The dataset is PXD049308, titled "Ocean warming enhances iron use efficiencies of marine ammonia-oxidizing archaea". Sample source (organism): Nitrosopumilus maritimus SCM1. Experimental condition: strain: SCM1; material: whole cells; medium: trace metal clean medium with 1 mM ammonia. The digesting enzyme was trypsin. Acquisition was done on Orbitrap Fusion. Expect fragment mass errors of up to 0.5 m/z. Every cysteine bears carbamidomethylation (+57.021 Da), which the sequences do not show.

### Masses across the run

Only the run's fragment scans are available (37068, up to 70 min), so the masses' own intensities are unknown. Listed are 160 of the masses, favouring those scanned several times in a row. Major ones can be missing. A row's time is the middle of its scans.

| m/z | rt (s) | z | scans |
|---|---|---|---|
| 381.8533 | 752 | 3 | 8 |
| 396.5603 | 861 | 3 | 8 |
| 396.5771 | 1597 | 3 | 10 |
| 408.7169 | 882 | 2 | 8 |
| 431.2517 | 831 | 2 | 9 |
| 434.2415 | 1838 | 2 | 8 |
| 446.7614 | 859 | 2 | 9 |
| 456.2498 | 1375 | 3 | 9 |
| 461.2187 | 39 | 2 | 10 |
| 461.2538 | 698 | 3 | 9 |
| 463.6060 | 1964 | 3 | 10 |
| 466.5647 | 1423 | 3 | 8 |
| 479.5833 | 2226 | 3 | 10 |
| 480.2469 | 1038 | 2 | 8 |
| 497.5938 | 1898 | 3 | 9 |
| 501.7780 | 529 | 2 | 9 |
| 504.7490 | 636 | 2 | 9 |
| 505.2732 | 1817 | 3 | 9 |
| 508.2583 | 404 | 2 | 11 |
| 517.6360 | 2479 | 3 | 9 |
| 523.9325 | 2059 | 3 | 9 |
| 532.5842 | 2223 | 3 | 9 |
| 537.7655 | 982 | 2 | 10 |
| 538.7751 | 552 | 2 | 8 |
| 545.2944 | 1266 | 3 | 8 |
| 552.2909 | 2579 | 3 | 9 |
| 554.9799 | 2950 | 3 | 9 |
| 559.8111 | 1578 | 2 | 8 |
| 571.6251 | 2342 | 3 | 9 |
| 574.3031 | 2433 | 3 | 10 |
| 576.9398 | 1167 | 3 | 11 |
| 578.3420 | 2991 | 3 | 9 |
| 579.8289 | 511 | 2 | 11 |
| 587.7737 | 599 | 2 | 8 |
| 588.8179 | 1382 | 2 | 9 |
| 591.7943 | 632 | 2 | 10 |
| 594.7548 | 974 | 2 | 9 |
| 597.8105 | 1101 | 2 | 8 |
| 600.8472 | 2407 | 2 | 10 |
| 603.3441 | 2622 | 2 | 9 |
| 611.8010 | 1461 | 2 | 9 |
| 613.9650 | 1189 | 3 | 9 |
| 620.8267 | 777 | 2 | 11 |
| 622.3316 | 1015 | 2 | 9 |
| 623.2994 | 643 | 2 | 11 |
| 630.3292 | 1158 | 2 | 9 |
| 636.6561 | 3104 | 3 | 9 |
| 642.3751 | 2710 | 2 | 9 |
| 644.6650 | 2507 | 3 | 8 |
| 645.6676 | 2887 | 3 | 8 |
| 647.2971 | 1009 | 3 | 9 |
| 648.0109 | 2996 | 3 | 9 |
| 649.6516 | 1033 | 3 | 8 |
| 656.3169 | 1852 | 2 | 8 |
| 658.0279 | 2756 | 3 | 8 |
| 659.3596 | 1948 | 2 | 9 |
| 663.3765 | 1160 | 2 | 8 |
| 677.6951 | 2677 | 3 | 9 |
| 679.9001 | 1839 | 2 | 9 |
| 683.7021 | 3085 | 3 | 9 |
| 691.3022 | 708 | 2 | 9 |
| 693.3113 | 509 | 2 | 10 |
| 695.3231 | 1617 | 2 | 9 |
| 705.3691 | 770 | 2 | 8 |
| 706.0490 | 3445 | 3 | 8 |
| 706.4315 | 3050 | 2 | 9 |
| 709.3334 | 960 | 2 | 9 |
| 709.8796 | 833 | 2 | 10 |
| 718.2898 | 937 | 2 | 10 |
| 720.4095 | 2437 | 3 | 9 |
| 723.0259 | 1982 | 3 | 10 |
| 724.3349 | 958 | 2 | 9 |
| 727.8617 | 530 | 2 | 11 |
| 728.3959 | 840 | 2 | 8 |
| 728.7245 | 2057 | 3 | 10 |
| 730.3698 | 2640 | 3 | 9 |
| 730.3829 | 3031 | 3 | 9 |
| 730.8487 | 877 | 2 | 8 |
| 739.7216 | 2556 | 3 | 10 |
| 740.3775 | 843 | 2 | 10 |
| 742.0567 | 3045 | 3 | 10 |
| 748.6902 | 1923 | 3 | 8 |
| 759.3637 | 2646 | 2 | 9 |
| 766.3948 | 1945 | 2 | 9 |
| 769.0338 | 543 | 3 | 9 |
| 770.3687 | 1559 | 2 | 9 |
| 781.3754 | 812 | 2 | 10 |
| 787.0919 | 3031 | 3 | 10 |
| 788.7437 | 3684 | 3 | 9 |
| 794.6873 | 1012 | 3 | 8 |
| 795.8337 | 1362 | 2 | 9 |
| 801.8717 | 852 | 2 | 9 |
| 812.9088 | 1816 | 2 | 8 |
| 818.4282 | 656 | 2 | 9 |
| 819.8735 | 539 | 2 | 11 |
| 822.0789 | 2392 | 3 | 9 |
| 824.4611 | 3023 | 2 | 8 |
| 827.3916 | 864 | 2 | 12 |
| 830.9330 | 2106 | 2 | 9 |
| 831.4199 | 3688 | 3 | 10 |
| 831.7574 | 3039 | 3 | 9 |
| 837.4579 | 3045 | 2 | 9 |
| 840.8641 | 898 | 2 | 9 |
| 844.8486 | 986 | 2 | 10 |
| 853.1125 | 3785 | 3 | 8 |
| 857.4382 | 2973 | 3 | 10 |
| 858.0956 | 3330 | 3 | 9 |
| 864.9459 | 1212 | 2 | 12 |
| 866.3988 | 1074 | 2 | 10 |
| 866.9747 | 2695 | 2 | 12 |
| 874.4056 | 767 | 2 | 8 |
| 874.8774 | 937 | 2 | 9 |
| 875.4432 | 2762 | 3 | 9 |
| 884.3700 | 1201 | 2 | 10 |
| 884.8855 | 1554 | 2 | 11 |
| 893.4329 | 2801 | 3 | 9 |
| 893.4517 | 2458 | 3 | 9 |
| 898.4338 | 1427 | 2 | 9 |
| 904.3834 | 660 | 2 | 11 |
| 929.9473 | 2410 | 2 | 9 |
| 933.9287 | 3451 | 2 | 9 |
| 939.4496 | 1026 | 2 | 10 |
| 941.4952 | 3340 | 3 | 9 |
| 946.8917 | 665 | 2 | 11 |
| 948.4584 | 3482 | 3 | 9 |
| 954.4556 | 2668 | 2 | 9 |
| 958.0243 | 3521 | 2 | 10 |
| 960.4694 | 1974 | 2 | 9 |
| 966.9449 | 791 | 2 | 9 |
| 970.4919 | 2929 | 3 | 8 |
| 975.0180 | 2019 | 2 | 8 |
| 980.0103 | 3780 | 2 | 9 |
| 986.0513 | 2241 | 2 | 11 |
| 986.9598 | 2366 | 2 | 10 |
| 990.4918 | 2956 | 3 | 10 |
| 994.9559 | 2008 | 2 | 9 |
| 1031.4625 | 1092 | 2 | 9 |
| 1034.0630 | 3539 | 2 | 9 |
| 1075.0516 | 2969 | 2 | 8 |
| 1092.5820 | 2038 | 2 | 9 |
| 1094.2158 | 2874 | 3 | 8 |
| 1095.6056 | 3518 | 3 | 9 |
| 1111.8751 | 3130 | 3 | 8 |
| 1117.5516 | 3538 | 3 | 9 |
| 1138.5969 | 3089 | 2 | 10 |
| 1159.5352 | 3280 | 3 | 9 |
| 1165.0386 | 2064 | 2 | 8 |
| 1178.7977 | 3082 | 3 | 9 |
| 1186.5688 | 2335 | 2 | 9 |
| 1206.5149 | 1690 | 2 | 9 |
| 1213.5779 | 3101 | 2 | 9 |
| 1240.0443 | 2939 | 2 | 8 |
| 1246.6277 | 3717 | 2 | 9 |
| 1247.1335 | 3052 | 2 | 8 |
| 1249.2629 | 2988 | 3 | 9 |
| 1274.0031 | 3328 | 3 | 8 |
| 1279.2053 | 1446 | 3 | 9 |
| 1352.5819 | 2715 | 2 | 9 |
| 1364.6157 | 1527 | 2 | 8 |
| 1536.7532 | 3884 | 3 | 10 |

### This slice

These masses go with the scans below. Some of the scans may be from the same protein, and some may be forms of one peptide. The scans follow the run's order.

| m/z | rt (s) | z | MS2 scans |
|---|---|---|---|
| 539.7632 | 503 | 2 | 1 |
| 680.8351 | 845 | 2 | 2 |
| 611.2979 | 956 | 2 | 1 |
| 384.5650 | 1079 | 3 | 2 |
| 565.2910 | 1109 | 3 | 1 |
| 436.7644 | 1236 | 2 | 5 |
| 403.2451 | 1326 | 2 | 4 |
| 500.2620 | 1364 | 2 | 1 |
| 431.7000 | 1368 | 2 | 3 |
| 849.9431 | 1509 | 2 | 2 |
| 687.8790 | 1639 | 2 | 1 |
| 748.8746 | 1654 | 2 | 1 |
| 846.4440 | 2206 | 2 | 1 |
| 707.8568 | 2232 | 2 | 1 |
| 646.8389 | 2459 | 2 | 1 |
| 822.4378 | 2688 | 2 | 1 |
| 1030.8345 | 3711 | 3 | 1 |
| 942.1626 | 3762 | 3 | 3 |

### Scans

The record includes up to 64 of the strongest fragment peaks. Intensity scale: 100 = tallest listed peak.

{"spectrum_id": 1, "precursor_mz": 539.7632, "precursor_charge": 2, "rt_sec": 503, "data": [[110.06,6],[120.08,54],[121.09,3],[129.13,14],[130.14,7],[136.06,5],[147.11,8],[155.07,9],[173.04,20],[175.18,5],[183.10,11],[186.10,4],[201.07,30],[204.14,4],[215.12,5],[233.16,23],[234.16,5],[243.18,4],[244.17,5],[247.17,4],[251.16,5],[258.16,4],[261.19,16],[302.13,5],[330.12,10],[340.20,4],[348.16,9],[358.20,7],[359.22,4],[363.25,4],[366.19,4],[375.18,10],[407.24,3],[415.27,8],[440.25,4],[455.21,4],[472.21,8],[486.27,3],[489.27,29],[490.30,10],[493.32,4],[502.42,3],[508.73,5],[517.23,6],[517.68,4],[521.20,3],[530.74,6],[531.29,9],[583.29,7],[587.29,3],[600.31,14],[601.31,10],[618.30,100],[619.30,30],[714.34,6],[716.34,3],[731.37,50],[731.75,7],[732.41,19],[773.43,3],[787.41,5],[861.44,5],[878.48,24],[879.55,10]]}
Likeliest peptide: EAFIENNGGK
Reliability: 99%
Source protein: Protein containing aminopeptidase domain (Nmar_0137, A9A1R6)
Annotation: y1+ 147.11 | y2+ 204.14 | y3+ 261.19 | y4+ 375.18 | y5+ 489.27 | y6+ 618.30 | y7+ 731.37 | y7++ 366.19 | y8+ 878.48 | b2+ 201.07 | b3+ 348.16 | y1-H2O+ 129.13 | y2-H2O+ 186.10 | y3-H2O+ 243.18 | y3-NH3+ 244.17 | y4-NH3+ 358.20 | y5-NH3+ 472.21 | y6-H2O+ 600.31 | y7-NH3+ 714.34 | y8-NH3+ 861.44 | b2-H2O+ 183.10 | b3-H2O+ 330.12 | a2+ 173.04 | precursor-H2O++ 530.74 | imm F 120.08 | y5+ 13C 490.30 | y6+ 13C 619.30 | y8+ 13C 879.55

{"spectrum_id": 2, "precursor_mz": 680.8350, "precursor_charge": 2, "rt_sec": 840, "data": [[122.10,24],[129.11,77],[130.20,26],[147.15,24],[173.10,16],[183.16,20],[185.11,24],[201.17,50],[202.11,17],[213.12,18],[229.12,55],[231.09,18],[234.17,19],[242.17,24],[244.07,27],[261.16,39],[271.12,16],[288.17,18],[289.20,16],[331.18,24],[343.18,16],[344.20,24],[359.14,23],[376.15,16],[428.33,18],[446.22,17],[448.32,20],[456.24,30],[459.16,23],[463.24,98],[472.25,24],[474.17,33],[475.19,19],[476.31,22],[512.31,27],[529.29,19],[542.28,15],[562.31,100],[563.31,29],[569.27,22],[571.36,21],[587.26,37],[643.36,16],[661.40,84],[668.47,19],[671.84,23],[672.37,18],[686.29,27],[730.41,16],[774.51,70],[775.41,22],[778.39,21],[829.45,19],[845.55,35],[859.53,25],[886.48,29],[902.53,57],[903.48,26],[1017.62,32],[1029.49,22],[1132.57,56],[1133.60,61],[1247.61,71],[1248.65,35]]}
Likeliest peptide: IDDDGALVVSDNK
Reliability: 99%
Source protein: Biotin--acetyl-CoA-carboxylase ligase (Nmar_0984, A9A3E8)
Annotation: y1+ 147.15 | y2+ 261.16 | y3+ 376.15 | y4+ 463.24 | y5+ 562.31 | y6+ 661.40 | y6++ 331.18 | y7+ 774.51 | y8+ 845.55 | y9+ 902.53 | y10+ 1017.62 | y11+ 1132.57 | y12+ 1247.61 | b2+ 229.12 | b3+ 344.20 | b4+ 459.16 | b6+ 587.26 | y1-H2O+ 129.11 | y3-NH3+ 359.14 | y4-NH3+ 446.22 | y6-H2O+ 643.36 | b6-H2O+ 569.27 | a2+ 201.17 | precursor-H2O++ 671.84 | y5+ 13C 563.31 | y7+ 13C 775.41 | y9+ 13C 903.48 | y12+ 13C 1248.65

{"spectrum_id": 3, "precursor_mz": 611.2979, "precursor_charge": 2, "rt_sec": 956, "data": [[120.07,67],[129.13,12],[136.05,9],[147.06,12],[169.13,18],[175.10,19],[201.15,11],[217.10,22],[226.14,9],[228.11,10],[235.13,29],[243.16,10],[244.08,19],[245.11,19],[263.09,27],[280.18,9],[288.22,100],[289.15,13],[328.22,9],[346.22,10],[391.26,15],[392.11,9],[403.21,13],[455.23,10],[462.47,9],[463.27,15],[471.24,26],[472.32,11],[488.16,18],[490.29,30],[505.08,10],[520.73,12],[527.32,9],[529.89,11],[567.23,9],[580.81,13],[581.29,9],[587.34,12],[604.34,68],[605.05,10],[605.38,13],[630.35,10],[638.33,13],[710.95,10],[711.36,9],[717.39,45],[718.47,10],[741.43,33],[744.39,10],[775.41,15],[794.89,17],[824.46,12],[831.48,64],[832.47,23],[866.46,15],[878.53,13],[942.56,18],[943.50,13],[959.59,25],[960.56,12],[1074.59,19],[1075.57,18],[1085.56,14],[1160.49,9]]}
Likeliest peptide: FDQNLNSDLR
Reliability: 99%
Source protein: Restriction modification system DNA specificity domain (Nmar_0610, A9A377)
Annotation: y1+ 175.10 | y2+ 288.22 | y3+ 403.21 | y4+ 490.29 | y5+ 604.34 | y6+ 717.39 | y7+ 831.48 | y8+ 959.59 | y9+ 1074.59 | b2+ 263.09 | b3+ 391.26 | y5-NH3+ 587.34 | b2-H2O+ 245.11 | b4-NH3+ 488.16 | a2+ 235.13 | y6+ 13C 718.47 | y7+ 13C 832.47 | y8+ 13C 960.56

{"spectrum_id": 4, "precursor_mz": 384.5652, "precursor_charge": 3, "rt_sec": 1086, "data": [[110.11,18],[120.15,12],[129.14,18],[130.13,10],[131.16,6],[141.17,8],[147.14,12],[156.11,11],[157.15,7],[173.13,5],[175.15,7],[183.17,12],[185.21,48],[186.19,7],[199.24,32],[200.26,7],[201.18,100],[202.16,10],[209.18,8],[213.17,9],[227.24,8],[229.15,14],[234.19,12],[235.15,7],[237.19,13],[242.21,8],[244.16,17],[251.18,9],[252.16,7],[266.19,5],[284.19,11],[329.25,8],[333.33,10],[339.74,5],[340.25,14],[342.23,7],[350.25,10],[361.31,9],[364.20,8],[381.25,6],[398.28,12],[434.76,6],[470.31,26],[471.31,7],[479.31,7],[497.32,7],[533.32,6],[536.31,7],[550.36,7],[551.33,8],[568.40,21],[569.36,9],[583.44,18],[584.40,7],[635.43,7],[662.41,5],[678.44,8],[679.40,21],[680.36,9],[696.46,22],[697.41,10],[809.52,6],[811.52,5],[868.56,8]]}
Likeliest peptide: VIAGDIIHVSK
Reliability: 99%
Source protein: Biotin--acetyl-CoA-carboxylase ligase (Nmar_0984, A9A3E8)
Annotation: y1+ 147.14 | y2+ 234.19 | y3+ 333.33 | y4+ 470.31 | y5+ 583.44 | y6+ 696.46 | y7+ 811.52 | y8+ 868.56 | y8++ 434.76 | b2+ 213.17 | b3+ 284.19 | y1-H2O+ 129.14 | y6-H2O+ 678.44 | y6-NH3+ 679.40 | y6-H2O++ 339.74 | b3-H2O+ 266.19 | b6-H2O+ 551.33 | a2+ 185.21 | imm H 110.11 | y4+ 13C 471.31 | y5+ 13C 584.40 | y6-NH3+ 13C 680.36 | y6+ 13C 697.41

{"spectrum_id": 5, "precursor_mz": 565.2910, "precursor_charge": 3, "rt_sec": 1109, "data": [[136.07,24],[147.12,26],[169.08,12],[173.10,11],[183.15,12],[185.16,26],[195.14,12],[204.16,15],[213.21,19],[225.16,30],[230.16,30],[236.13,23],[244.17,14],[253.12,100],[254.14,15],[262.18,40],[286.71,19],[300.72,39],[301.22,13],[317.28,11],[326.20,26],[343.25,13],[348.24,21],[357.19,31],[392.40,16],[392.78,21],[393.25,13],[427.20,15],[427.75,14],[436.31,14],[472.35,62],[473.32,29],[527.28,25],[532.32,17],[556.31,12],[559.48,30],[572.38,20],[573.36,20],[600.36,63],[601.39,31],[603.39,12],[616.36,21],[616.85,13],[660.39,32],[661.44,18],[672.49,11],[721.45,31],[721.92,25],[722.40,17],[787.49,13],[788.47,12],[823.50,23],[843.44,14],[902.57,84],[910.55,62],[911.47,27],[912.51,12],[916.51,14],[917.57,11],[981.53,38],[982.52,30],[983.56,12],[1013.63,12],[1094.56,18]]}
Likeliest peptide: DHPLHLASYSTPIDK
Reliability: 99%
Source protein: Protein containing aminopeptidase domain (Nmar_0137, A9A1R6)
Annotation: y1+ 147.12 | y2+ 262.18 | y4+ 472.35 | y5+ 573.36 | y6+ 660.39 | y7+ 823.50 | y8+ 910.55 | y9+ 981.53 | y10+ 1094.56 | y11++ 616.36 | y13++ 721.45 | y14+++ 527.28 | b2+ 253.12 | b5+ 600.36 | b5++ 300.72 | b6++ 357.19 | b7++ 392.78 | b8++ 436.31 | y2-H2O+ 244.17 | y5-NH3+ 556.31 | a2+ 225.16 | precursor-H2O+++ 559.48 | imm Y 136.07 | b5+ 13C 601.39 | y6+ 13C 661.44 | y8+ 13C 911.47 | y9+ 13C 982.52

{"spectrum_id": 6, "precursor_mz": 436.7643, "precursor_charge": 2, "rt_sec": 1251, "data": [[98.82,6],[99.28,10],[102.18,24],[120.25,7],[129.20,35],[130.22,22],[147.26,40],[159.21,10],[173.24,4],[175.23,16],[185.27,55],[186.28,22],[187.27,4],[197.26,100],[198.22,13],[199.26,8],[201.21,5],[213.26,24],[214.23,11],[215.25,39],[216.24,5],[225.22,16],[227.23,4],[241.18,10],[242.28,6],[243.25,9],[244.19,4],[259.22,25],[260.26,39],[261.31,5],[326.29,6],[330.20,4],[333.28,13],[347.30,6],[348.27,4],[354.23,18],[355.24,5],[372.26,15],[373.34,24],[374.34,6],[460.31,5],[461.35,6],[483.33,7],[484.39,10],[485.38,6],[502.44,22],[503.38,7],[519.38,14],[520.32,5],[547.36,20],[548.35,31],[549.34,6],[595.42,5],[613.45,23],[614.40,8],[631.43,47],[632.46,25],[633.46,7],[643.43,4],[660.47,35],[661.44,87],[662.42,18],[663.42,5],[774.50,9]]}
Likeliest peptide: QIEKNLK
Reliability: 98%
Source protein: Biotin--acetyl-CoA-carboxylase ligase (Nmar_0984, A9A3E8)
Annotation: y1+ 147.26 | y2+ 260.26 | y3+ 374.34 | y4+ 502.44 | y5+ 631.43 | b5+ 613.45 | y1-H2O+ 129.20 | y2-NH3+ 243.25 | y4-H2O+ 484.39 | b2-NH3+ 225.22 | b3-NH3+ 354.23 | b5-H2O+ 595.42 | b3-NH3+ 13C 355.24 | y4+ 13C 503.38 | y5+ 13C 632.46

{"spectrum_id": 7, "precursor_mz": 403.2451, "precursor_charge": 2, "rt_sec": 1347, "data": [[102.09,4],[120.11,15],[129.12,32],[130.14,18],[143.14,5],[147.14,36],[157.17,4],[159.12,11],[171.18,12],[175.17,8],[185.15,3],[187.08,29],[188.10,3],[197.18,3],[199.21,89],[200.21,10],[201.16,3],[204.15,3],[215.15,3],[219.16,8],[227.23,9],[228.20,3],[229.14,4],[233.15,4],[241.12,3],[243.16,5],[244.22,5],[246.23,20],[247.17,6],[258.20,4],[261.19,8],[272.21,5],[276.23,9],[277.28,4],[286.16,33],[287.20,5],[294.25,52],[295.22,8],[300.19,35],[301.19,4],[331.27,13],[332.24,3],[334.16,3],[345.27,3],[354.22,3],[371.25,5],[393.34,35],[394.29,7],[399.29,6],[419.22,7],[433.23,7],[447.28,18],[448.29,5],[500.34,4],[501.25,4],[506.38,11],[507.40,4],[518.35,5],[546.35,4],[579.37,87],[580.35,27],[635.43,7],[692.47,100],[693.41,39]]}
Likeliest peptide: IGELFVK
Reliability: 90%
Next best: LIGEVFK, 10%
Different peptides fit this precursor.
Source protein: Protein containing aminopeptidase domain (Nmar_0137, A9A1R6)
Annotation (top candidate): y1+ 147.14 | y2+ 246.23 | y3+ 393.34 | y4+ 506.38 | y5+ 635.43 | y6+ 692.47 | b2+ 171.18 | b3+ 300.19 | y1-H2O+ 129.12 | a2+ 143.14 | a3+ 272.21 | imm F 120.11 | y4+ 13C 507.40 | y6+ 13C 693.41

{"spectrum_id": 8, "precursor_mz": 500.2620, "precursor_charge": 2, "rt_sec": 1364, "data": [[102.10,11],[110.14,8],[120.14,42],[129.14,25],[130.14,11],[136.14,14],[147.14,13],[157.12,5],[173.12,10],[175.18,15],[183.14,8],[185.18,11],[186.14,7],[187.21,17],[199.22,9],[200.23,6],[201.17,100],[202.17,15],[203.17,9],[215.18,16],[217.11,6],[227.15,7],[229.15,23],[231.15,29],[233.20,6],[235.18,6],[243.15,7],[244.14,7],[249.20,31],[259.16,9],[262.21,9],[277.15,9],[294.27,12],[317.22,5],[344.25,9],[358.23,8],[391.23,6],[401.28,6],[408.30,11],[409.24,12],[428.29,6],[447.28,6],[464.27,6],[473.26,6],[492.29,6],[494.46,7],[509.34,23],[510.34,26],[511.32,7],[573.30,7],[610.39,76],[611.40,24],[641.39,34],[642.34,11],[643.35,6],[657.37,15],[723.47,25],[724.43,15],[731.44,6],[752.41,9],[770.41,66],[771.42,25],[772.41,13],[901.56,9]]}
Likeliest peptide: EFITTNFK
Reliability: 99%
Source protein: Restriction modification system DNA specificity domain (Nmar_0610, A9A377)
Annotation: y1+ 147.14 | y2+ 294.27 | y3+ 408.30 | y4+ 509.34 | y5+ 610.39 | y6+ 723.47 | b2+ 277.15 | y1-H2O+ 129.14 | y3-NH3+ 391.23 | y4-NH3+ 492.29 | b2-H2O+ 259.16 | b4-H2O+ 473.26 | a1+ 102.10 | a2+ 249.20 | imm F 120.14 | y5+ 13C 611.40 | y6+ 13C 724.43

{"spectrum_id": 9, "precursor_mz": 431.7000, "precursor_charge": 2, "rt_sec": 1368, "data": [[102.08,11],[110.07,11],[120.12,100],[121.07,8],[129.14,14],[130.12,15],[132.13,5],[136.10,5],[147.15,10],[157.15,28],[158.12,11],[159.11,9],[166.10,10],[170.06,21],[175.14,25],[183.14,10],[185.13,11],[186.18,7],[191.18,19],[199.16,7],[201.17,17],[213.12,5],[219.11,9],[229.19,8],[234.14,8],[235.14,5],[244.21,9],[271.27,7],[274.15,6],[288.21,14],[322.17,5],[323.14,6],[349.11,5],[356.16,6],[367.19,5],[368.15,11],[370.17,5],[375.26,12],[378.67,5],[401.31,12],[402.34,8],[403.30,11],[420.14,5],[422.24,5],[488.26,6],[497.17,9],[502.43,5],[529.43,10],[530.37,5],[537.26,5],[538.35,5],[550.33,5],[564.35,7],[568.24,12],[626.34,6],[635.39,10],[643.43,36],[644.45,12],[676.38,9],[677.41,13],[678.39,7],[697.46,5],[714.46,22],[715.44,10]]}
Likeliest peptide: unknown

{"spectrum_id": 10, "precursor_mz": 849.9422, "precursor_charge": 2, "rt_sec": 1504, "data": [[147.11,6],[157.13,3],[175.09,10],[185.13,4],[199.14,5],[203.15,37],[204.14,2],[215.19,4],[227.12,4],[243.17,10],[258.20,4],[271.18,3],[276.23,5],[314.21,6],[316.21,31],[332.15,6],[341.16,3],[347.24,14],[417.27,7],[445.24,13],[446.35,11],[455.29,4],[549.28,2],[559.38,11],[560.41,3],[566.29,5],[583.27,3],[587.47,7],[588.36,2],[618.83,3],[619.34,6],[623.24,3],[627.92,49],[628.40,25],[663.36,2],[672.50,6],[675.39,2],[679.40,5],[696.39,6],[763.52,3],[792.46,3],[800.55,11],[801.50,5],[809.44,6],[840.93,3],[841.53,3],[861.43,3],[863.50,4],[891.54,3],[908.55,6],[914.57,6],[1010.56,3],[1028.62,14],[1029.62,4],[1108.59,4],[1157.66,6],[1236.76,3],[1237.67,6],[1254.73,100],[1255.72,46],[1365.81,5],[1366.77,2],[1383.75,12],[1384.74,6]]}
Likeliest peptide: MAIEPENNGAIIVAEK
Reliability: 99%
Source protein: Biotin--acetyl-CoA-carboxylase ligase (Nmar_0984, A9A3E8)
Annotation: y1+ 147.11 | y2+ 276.23 | y3+ 347.24 | y4+ 446.35 | y5+ 559.38 | y6+ 672.50 | y8+ 800.55 | y9+ 914.57 | y10+ 1028.62 | y11+ 1157.66 | y12+ 1254.73 | y12++ 627.92 | y13+ 1383.75 | b2+ 203.15 | b3+ 316.21 | b4+ 445.24 | y2-H2O+ 258.20 | y12-NH3+ 1237.67 | y13-H2O+ 1365.81 | b2-H2O+ 185.13 | a2+ 175.09 | a4+ 417.27 | precursor-H2O++ 840.93 | y5+ 13C 560.41 | y8+ 13C 801.50 | y10+ 13C 1029.62 | y12+ 13C 1255.72 | y13+ 13C 1384.74

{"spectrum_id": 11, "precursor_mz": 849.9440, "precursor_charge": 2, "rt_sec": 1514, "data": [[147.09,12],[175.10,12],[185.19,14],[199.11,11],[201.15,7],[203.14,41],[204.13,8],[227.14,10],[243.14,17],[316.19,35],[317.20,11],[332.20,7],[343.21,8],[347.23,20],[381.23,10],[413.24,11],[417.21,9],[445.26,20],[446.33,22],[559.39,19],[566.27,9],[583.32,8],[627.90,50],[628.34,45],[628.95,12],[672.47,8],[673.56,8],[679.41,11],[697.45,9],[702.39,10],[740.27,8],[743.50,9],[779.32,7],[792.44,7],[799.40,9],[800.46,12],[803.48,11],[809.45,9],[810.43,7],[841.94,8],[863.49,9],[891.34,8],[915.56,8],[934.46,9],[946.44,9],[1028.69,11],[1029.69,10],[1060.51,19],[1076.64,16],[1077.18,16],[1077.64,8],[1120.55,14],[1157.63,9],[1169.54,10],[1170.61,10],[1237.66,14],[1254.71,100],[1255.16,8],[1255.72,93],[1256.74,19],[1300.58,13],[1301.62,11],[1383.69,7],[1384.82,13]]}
Same precursor as scan 10 and at about the same time. The peaks in common include scan 10's y5+, y6+, y8+, y10+, y11+, y12+, y12++ and y13+.
Likeliest peptide: MAIEPENNGAIIVAEK
Reliability: 99%
Source protein: Biotin--acetyl-CoA-carboxylase ligase (Nmar_0984, A9A3E8)
Annotation: y1+ 147.09 | y3+ 347.23 | y4+ 446.33 | y5+ 559.39 | y6+ 672.47 | y7+ 743.50 | y8+ 800.46 | y10+ 1028.69 | y11+ 1157.63 | y12+ 1254.71 | y12++ 627.90 | y13+ 1383.69 | b2+ 203.14 | b3+ 316.19 | b4+ 445.26 | y12-NH3+ 1237.66 | b2-H2O+ 185.19 | a2+ 175.10 | a4+ 417.21

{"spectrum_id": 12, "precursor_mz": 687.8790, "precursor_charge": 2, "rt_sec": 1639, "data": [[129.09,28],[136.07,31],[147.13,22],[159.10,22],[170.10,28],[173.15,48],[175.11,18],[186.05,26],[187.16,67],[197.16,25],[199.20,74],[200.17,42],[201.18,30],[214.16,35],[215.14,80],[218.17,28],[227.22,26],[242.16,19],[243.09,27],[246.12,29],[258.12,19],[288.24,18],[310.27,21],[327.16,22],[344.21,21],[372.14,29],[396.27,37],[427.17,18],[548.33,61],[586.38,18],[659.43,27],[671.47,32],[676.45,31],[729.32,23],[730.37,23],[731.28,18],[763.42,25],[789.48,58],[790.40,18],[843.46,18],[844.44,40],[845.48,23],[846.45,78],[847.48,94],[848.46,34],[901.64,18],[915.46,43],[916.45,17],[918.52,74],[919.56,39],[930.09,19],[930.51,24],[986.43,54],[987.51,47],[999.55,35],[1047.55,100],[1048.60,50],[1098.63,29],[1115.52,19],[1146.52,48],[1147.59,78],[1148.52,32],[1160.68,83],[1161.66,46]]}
Likeliest peptide: LTLEEIQSNSLK
Reliability: 99%
Source protein: Non-canonical purine NTP pyrophosphatase, rdgB/HAM1 family (Nmar_1530, A9A4X2)
Annotation: y1+ 147.13 | y5+ 548.33 | y6+ 676.45 | y7+ 789.48 | y8+ 918.52 | y9+ 1047.55 | y10+ 1160.68 | b2+ 215.14 | b5+ 586.38 | b10+ 1115.52 | y1-H2O+ 129.09 | y2-H2O+ 242.16 | y6-NH3+ 659.43 | b2-H2O+ 197.16 | b3-H2O+ 310.27 | b10-NH3+ 1098.63 | a2+ 187.16 | y7+ 13C 790.40 | y8+ 13C 919.56 | y9+ 13C 1048.60 | y10+ 13C 1161.66

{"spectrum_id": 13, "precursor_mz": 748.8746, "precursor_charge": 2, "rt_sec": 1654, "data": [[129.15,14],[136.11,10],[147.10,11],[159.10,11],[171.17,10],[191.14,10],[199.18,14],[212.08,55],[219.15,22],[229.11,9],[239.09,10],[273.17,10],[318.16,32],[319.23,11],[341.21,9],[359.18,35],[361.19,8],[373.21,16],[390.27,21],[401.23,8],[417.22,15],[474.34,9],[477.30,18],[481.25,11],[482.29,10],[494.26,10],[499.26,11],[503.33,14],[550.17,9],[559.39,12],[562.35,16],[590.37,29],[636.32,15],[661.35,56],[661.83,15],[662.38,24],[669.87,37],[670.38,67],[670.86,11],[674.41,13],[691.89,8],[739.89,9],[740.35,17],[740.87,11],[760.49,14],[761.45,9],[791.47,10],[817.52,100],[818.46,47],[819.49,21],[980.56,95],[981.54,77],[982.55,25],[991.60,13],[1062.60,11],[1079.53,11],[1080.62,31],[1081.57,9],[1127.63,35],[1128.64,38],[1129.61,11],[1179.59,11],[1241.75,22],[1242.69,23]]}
Likeliest peptide: GTPNFYGVASLNEK
Reliability: 99%
Source protein: Biotin--acetyl-CoA-carboxylase ligase (Nmar_0984, A9A3E8)
Annotation: y1+ 147.10 | y3+ 390.27 | y4+ 503.33 | y5+ 590.37 | y6+ 661.35 | y7+ 760.49 | y8+ 817.52 | y9+ 980.56 | y10+ 1127.63 | y11+ 1241.75 | y12++ 669.87 | b2+ 159.10 | y1-H2O+ 129.15 | y3-NH3+ 373.21 | b5-H2O+ 499.26 | precursor-H2O++ 739.89 | imm Y 136.11 | y8+ 13C 818.46

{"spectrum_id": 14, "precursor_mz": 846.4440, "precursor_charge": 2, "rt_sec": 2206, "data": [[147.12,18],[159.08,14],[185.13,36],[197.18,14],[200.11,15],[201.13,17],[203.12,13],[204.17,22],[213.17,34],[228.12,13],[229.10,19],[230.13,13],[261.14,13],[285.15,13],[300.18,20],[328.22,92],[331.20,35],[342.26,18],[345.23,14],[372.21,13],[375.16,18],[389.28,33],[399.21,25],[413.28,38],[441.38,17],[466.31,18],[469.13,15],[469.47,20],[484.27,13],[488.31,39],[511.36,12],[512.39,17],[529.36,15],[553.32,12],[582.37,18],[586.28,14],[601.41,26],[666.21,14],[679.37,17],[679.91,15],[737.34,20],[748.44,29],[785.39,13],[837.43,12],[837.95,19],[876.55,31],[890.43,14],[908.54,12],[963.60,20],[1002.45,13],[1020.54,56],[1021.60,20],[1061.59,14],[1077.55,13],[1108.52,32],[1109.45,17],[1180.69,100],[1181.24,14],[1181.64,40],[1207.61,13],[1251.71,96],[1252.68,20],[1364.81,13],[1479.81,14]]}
Likeliest peptide: VLDLACGSGAFLVNAGK
Reliability: 99%
Source protein: Restriction modification system DNA specificity domain (Nmar_0610, A9A377)
Annotation: y1+ 147.12 | y2+ 204.17 | y4+ 389.28 | y5+ 488.31 | y6+ 601.41 | y7+ 748.44 | y9+ 876.55 | y10+ 963.60 | y11+ 1020.54 | y12+ 1180.69 | y13+ 1251.71 | y14+ 1364.81 | y15+ 1479.81 | b2+ 213.17 | b3+ 328.22 | b4+ 441.38 | b5+ 512.39 | y4-NH3+ 372.21 | a2+ 185.13 | a3+ 300.18 | a4+ 413.28 | a5+ 484.27 | precursor-H2O++ 837.43 | y11+ 13C 1021.60 | y13+ 13C 1252.68

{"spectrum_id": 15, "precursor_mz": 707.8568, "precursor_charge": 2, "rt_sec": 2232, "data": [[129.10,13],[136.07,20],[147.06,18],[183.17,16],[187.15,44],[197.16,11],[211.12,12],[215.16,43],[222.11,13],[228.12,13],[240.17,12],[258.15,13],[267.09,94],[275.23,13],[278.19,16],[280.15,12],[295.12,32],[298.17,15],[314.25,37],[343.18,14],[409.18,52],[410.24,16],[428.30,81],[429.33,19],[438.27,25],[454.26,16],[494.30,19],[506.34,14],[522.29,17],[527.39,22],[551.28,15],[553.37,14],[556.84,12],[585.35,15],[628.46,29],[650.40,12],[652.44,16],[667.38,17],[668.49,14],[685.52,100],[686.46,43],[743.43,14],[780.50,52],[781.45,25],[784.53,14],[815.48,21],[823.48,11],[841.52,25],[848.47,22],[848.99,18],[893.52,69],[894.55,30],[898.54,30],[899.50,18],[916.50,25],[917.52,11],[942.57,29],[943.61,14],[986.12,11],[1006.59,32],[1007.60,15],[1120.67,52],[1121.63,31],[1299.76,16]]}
Likeliest peptide: MYNLINDLYQK
Reliability: 99%
Source protein: Protein containing aminopeptidase domain (Nmar_0137, A9A1R6)
Annotation: y1+ 147.06 | y2+ 275.23 | y3+ 438.27 | y4+ 551.28 | y6+ 780.50 | y7+ 893.52 | y8+ 1006.59 | y9+ 1120.67 | b2+ 295.12 | b3+ 409.18 | b4+ 522.29 | y1-H2O+ 129.10 | y2-NH3+ 258.15 | a2+ 267.09 | a4+ 494.30 | imm Y 136.07 | b3+ 13C 410.24 | y6+ 13C 781.45 | y7+ 13C 894.55 | y8+ 13C 1007.60 | y9+ 13C 1121.63

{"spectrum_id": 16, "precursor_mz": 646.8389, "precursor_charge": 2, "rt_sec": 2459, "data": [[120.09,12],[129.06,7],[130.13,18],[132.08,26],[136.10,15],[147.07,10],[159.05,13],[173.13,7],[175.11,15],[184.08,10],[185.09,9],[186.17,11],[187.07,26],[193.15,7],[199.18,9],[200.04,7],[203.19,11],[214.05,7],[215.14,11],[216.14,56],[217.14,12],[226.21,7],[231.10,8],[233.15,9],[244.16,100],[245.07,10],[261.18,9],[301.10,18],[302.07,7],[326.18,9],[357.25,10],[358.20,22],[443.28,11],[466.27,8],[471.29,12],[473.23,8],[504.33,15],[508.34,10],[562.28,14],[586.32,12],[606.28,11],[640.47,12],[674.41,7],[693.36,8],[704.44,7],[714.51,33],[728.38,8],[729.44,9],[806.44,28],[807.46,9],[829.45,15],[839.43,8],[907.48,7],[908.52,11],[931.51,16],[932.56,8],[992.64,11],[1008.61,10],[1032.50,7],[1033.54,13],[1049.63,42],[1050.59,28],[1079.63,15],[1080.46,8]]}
Likeliest peptide: GWGYDPIFIPK
Reliability: 99%
Source protein: Non-canonical purine NTP pyrophosphatase, rdgB/HAM1 family (Nmar_1530, A9A4X2)
Annotation: y1+ 147.07 | y3+ 357.25 | y4+ 504.33 | y6+ 714.51 | y7+ 829.45 | y8+ 992.64 | y9+ 1049.63 | b3+ 301.10 | y1-H2O+ 129.06 | y1-NH3+ 130.13 | a2+ 216.14 | y2+ or b2+ 244.16 | imm F 120.09 | imm Y 136.10 | imm W 159.05 | y9+ 13C 1050.59

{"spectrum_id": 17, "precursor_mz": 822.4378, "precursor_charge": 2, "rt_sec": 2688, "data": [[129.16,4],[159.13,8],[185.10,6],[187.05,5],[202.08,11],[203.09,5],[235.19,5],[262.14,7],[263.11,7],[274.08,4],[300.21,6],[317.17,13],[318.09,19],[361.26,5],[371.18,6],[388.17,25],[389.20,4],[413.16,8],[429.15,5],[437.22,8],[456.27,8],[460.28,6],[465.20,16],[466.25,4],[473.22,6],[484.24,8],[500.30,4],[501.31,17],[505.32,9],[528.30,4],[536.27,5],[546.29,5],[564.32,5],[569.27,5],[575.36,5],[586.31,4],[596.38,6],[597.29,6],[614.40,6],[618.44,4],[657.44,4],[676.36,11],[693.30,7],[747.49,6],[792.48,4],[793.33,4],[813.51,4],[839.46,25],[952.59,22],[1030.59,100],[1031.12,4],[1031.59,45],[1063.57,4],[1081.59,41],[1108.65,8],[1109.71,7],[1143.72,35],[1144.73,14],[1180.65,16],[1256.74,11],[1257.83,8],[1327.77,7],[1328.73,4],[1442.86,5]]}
Likeliest peptide: NSDALLPWEITSGLK
Reliability: 99%
Source protein: Biotin--acetyl-CoA-carboxylase ligase (Nmar_0984, A9A3E8)
Annotation: y5+ 505.32 | y6+ 618.44 | y7+ 747.49 | y9+ 1030.59 | y10+ 1143.72 | y11+ 1256.74 | y13+ 1442.86 | b2+ 202.08 | b4+ 388.17 | b5+ 501.31 | b6+ 614.40 | y1-H2O+ 129.16 | b2-NH3+ 185.10 | b4-NH3+ 371.18 | b5-NH3+ 484.24 | b6-H2O+ 596.38 | b7-H2O+ 693.30 | a5+ 473.22 | a6+ 586.31 | b3+ or y3+ 317.17 | precursor-H2O++ 813.51 | imm W 159.13 | b4+ 13C 389.20 | y10+ 13C 1144.73 | y11+ 13C 1257.83

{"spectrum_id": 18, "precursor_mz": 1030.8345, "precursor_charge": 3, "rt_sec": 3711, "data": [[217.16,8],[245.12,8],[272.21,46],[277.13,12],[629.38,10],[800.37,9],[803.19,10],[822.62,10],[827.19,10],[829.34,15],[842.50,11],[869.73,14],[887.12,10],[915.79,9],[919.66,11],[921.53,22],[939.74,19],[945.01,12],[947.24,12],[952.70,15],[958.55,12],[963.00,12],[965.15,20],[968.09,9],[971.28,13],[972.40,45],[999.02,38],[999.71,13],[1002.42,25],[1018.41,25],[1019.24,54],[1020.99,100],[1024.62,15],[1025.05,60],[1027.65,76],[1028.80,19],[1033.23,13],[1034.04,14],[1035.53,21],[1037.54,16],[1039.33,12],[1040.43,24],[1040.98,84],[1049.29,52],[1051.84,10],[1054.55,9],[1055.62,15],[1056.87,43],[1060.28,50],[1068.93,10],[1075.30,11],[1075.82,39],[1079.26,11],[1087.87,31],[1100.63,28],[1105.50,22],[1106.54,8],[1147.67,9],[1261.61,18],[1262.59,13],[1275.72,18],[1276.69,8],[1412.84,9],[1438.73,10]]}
Likeliest peptide: NPPQLELNEPEPFFYGIFESLQNDPR
Reliability: 90%
Source protein: Restriction modification system DNA specificity domain (Nmar_0610, A9A377)
Annotation: y2+ 272.21 | y5+ 629.38 | y7+ 829.34 | y8+ 958.55 | y9+ 1105.50 | y11+ 1275.72 | y12+ 1438.73 | y15++ 915.79 | b9+ 1035.53 | b11+ 1261.61 | b14++ 827.19 | b9-NH3+ 1018.41 | precursor-H2O+++ 1025.05 | y9+ 13C 1106.54 | b11+ 13C 1262.59 | y11+ 13C 1276.69

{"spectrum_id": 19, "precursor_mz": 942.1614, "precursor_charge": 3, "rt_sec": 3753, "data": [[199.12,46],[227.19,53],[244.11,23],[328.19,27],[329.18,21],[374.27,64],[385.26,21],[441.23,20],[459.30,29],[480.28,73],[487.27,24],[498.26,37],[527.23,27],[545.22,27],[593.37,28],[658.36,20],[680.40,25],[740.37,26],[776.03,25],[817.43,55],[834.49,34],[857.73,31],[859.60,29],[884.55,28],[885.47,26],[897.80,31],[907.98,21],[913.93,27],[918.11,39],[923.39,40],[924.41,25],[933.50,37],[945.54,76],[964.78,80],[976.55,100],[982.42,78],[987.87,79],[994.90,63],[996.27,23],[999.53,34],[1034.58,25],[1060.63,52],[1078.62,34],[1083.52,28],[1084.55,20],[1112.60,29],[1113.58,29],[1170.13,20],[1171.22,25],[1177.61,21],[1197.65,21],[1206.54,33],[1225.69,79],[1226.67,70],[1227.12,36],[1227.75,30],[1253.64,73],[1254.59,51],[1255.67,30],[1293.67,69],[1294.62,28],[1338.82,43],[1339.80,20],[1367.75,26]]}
Likeliest peptide: ILFLPETIGSIAYLSQNEELISDMK
Reliability: 90%
Source protein: Protein containing aminopeptidase domain (Nmar_0137, A9A1R6)
Annotation: y4+ 480.28 | y5+ 593.37 | y9+ 1078.62 | y10+ 1206.54 | y11+ 1293.67 | b2+ 227.19 | b3+ 374.27 | b4+ 487.27 | y11+ 13C 1294.62

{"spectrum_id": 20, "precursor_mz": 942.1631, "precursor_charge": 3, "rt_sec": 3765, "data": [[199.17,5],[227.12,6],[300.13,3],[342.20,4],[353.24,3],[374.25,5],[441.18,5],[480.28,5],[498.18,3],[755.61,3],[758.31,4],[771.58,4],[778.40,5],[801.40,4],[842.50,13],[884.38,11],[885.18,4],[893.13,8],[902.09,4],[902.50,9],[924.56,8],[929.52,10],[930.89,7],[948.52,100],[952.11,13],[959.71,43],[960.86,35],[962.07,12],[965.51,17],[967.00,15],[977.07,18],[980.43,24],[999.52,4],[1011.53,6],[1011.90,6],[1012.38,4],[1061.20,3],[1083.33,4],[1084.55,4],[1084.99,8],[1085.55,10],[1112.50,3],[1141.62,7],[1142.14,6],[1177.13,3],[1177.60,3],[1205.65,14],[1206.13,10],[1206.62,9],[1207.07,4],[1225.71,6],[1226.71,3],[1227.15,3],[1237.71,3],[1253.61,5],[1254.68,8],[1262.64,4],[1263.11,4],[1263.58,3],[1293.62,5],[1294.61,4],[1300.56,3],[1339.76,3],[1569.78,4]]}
Same precursor as scan 19 and at about the same time. The peaks in common include scan 19's b2+, b3+, y4+ and y11+.
Likeliest peptide: ILFLPETIGSIAYLSQNEELISDMK
Reliability: 90%
Source protein: Protein containing aminopeptidase domain (Nmar_0137, A9A1R6)
Annotation: y4+ 480.28 | y11+ 1293.62 | y13+ 1569.78 | b2+ 227.12 | b3+ 374.25 | b17++ 930.89 | b24++ 1339.76 | b12-H2O+ 1237.71 | a2+ 199.17 | y11+ 13C 1294.61

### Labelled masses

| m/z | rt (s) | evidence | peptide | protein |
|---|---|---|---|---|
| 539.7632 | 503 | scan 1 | EAFIENNGGK | Protein containing aminopeptidase domain (A9A1R6) |
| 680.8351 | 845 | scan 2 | IDDDGALVVSDNK | Biotin--acetyl-CoA-carboxylase ligase (A9A3E8) |
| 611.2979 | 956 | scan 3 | FDQNLNSDLR | Restriction modification system DNA specificity domain (A9A377) |
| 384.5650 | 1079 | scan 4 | VIAGDIIHVSK | Biotin--acetyl-CoA-carboxylase ligase (A9A3E8) |
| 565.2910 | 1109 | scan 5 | DHPLHLASYSTPIDK | Protein containing aminopeptidase domain (A9A1R6) |
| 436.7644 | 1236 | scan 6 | QIEKNLK | Biotin--acetyl-CoA-carboxylase ligase (A9A3E8) |
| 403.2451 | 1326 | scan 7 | IGELFVK | Protein containing aminopeptidase domain (A9A1R6) |
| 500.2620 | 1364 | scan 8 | EFITTNFK | Restriction modification system DNA specificity domain (A9A377) |
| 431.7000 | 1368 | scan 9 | not assigned | - |
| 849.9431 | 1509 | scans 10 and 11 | MAIEPENNGAIIVAEK | Biotin--acetyl-CoA-carboxylase ligase (A9A3E8) |
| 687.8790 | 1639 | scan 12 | LTLEEIQSNSLK | Non-canonical purine NTP pyrophosphatase, rdgB/HAM1 family (A9A4X2) |
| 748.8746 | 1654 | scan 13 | GTPNFYGVASLNEK | Biotin--acetyl-CoA-carboxylase ligase (A9A3E8) |
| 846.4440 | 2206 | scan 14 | VLDLACGSGAFLVNAGK | Restriction modification system DNA specificity domain (A9A377) |
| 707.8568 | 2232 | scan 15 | MYNLINDLYQK | Protein containing aminopeptidase domain (A9A1R6) |
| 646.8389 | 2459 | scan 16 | GWGYDPIFIPK | Non-canonical purine NTP pyrophosphatase, rdgB/HAM1 family (A9A4X2) |
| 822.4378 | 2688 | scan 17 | NSDALLPWEITSGLK | Biotin--acetyl-CoA-carboxylase ligase (A9A3E8) |
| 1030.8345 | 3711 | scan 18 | NPPQLELNEPEPFFYGIFESLQNDPR | Restriction modification system DNA specificity domain (A9A377) |
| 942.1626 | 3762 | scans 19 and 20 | ILFLPETIGSIAYLSQNEELISDMK | Protein containing aminopeptidase domain (A9A1R6) |

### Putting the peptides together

- Scans 1, 5, 7, 15, 19 and 20: 5 peptides of Protein containing aminopeptidase domain (Nmar_0137, A9A1R6). These scans cover residues 1-11, 57-66, 72-86, 150-156 and 204-228 of its 412 residues.
- Scans 2, 4, 6, 10, 11, 13 and 17: 6 peptides of Biotin--acetyl-CoA-carboxylase ligase (Nmar_0984, A9A3E8). These scans cover residues 69-83, 107-122, 225-245, 308-320 and 325-335 of its 335 residues.
- Scans 3, 8, 14 and 18: 4 peptides of Restriction modification system DNA specificity domain (Nmar_0610, A9A377). These scans cover residues 129-154, 286-302, 427-434 and 514-523 of its 730 residues.
- Scans 12 and 16: 2 peptides of Non-canonical purine NTP pyrophosphatase, rdgB/HAM1 family (Nmar_1530, A9A4X2). These scans cover residues 36-47 and 140-150 of its 188 residues.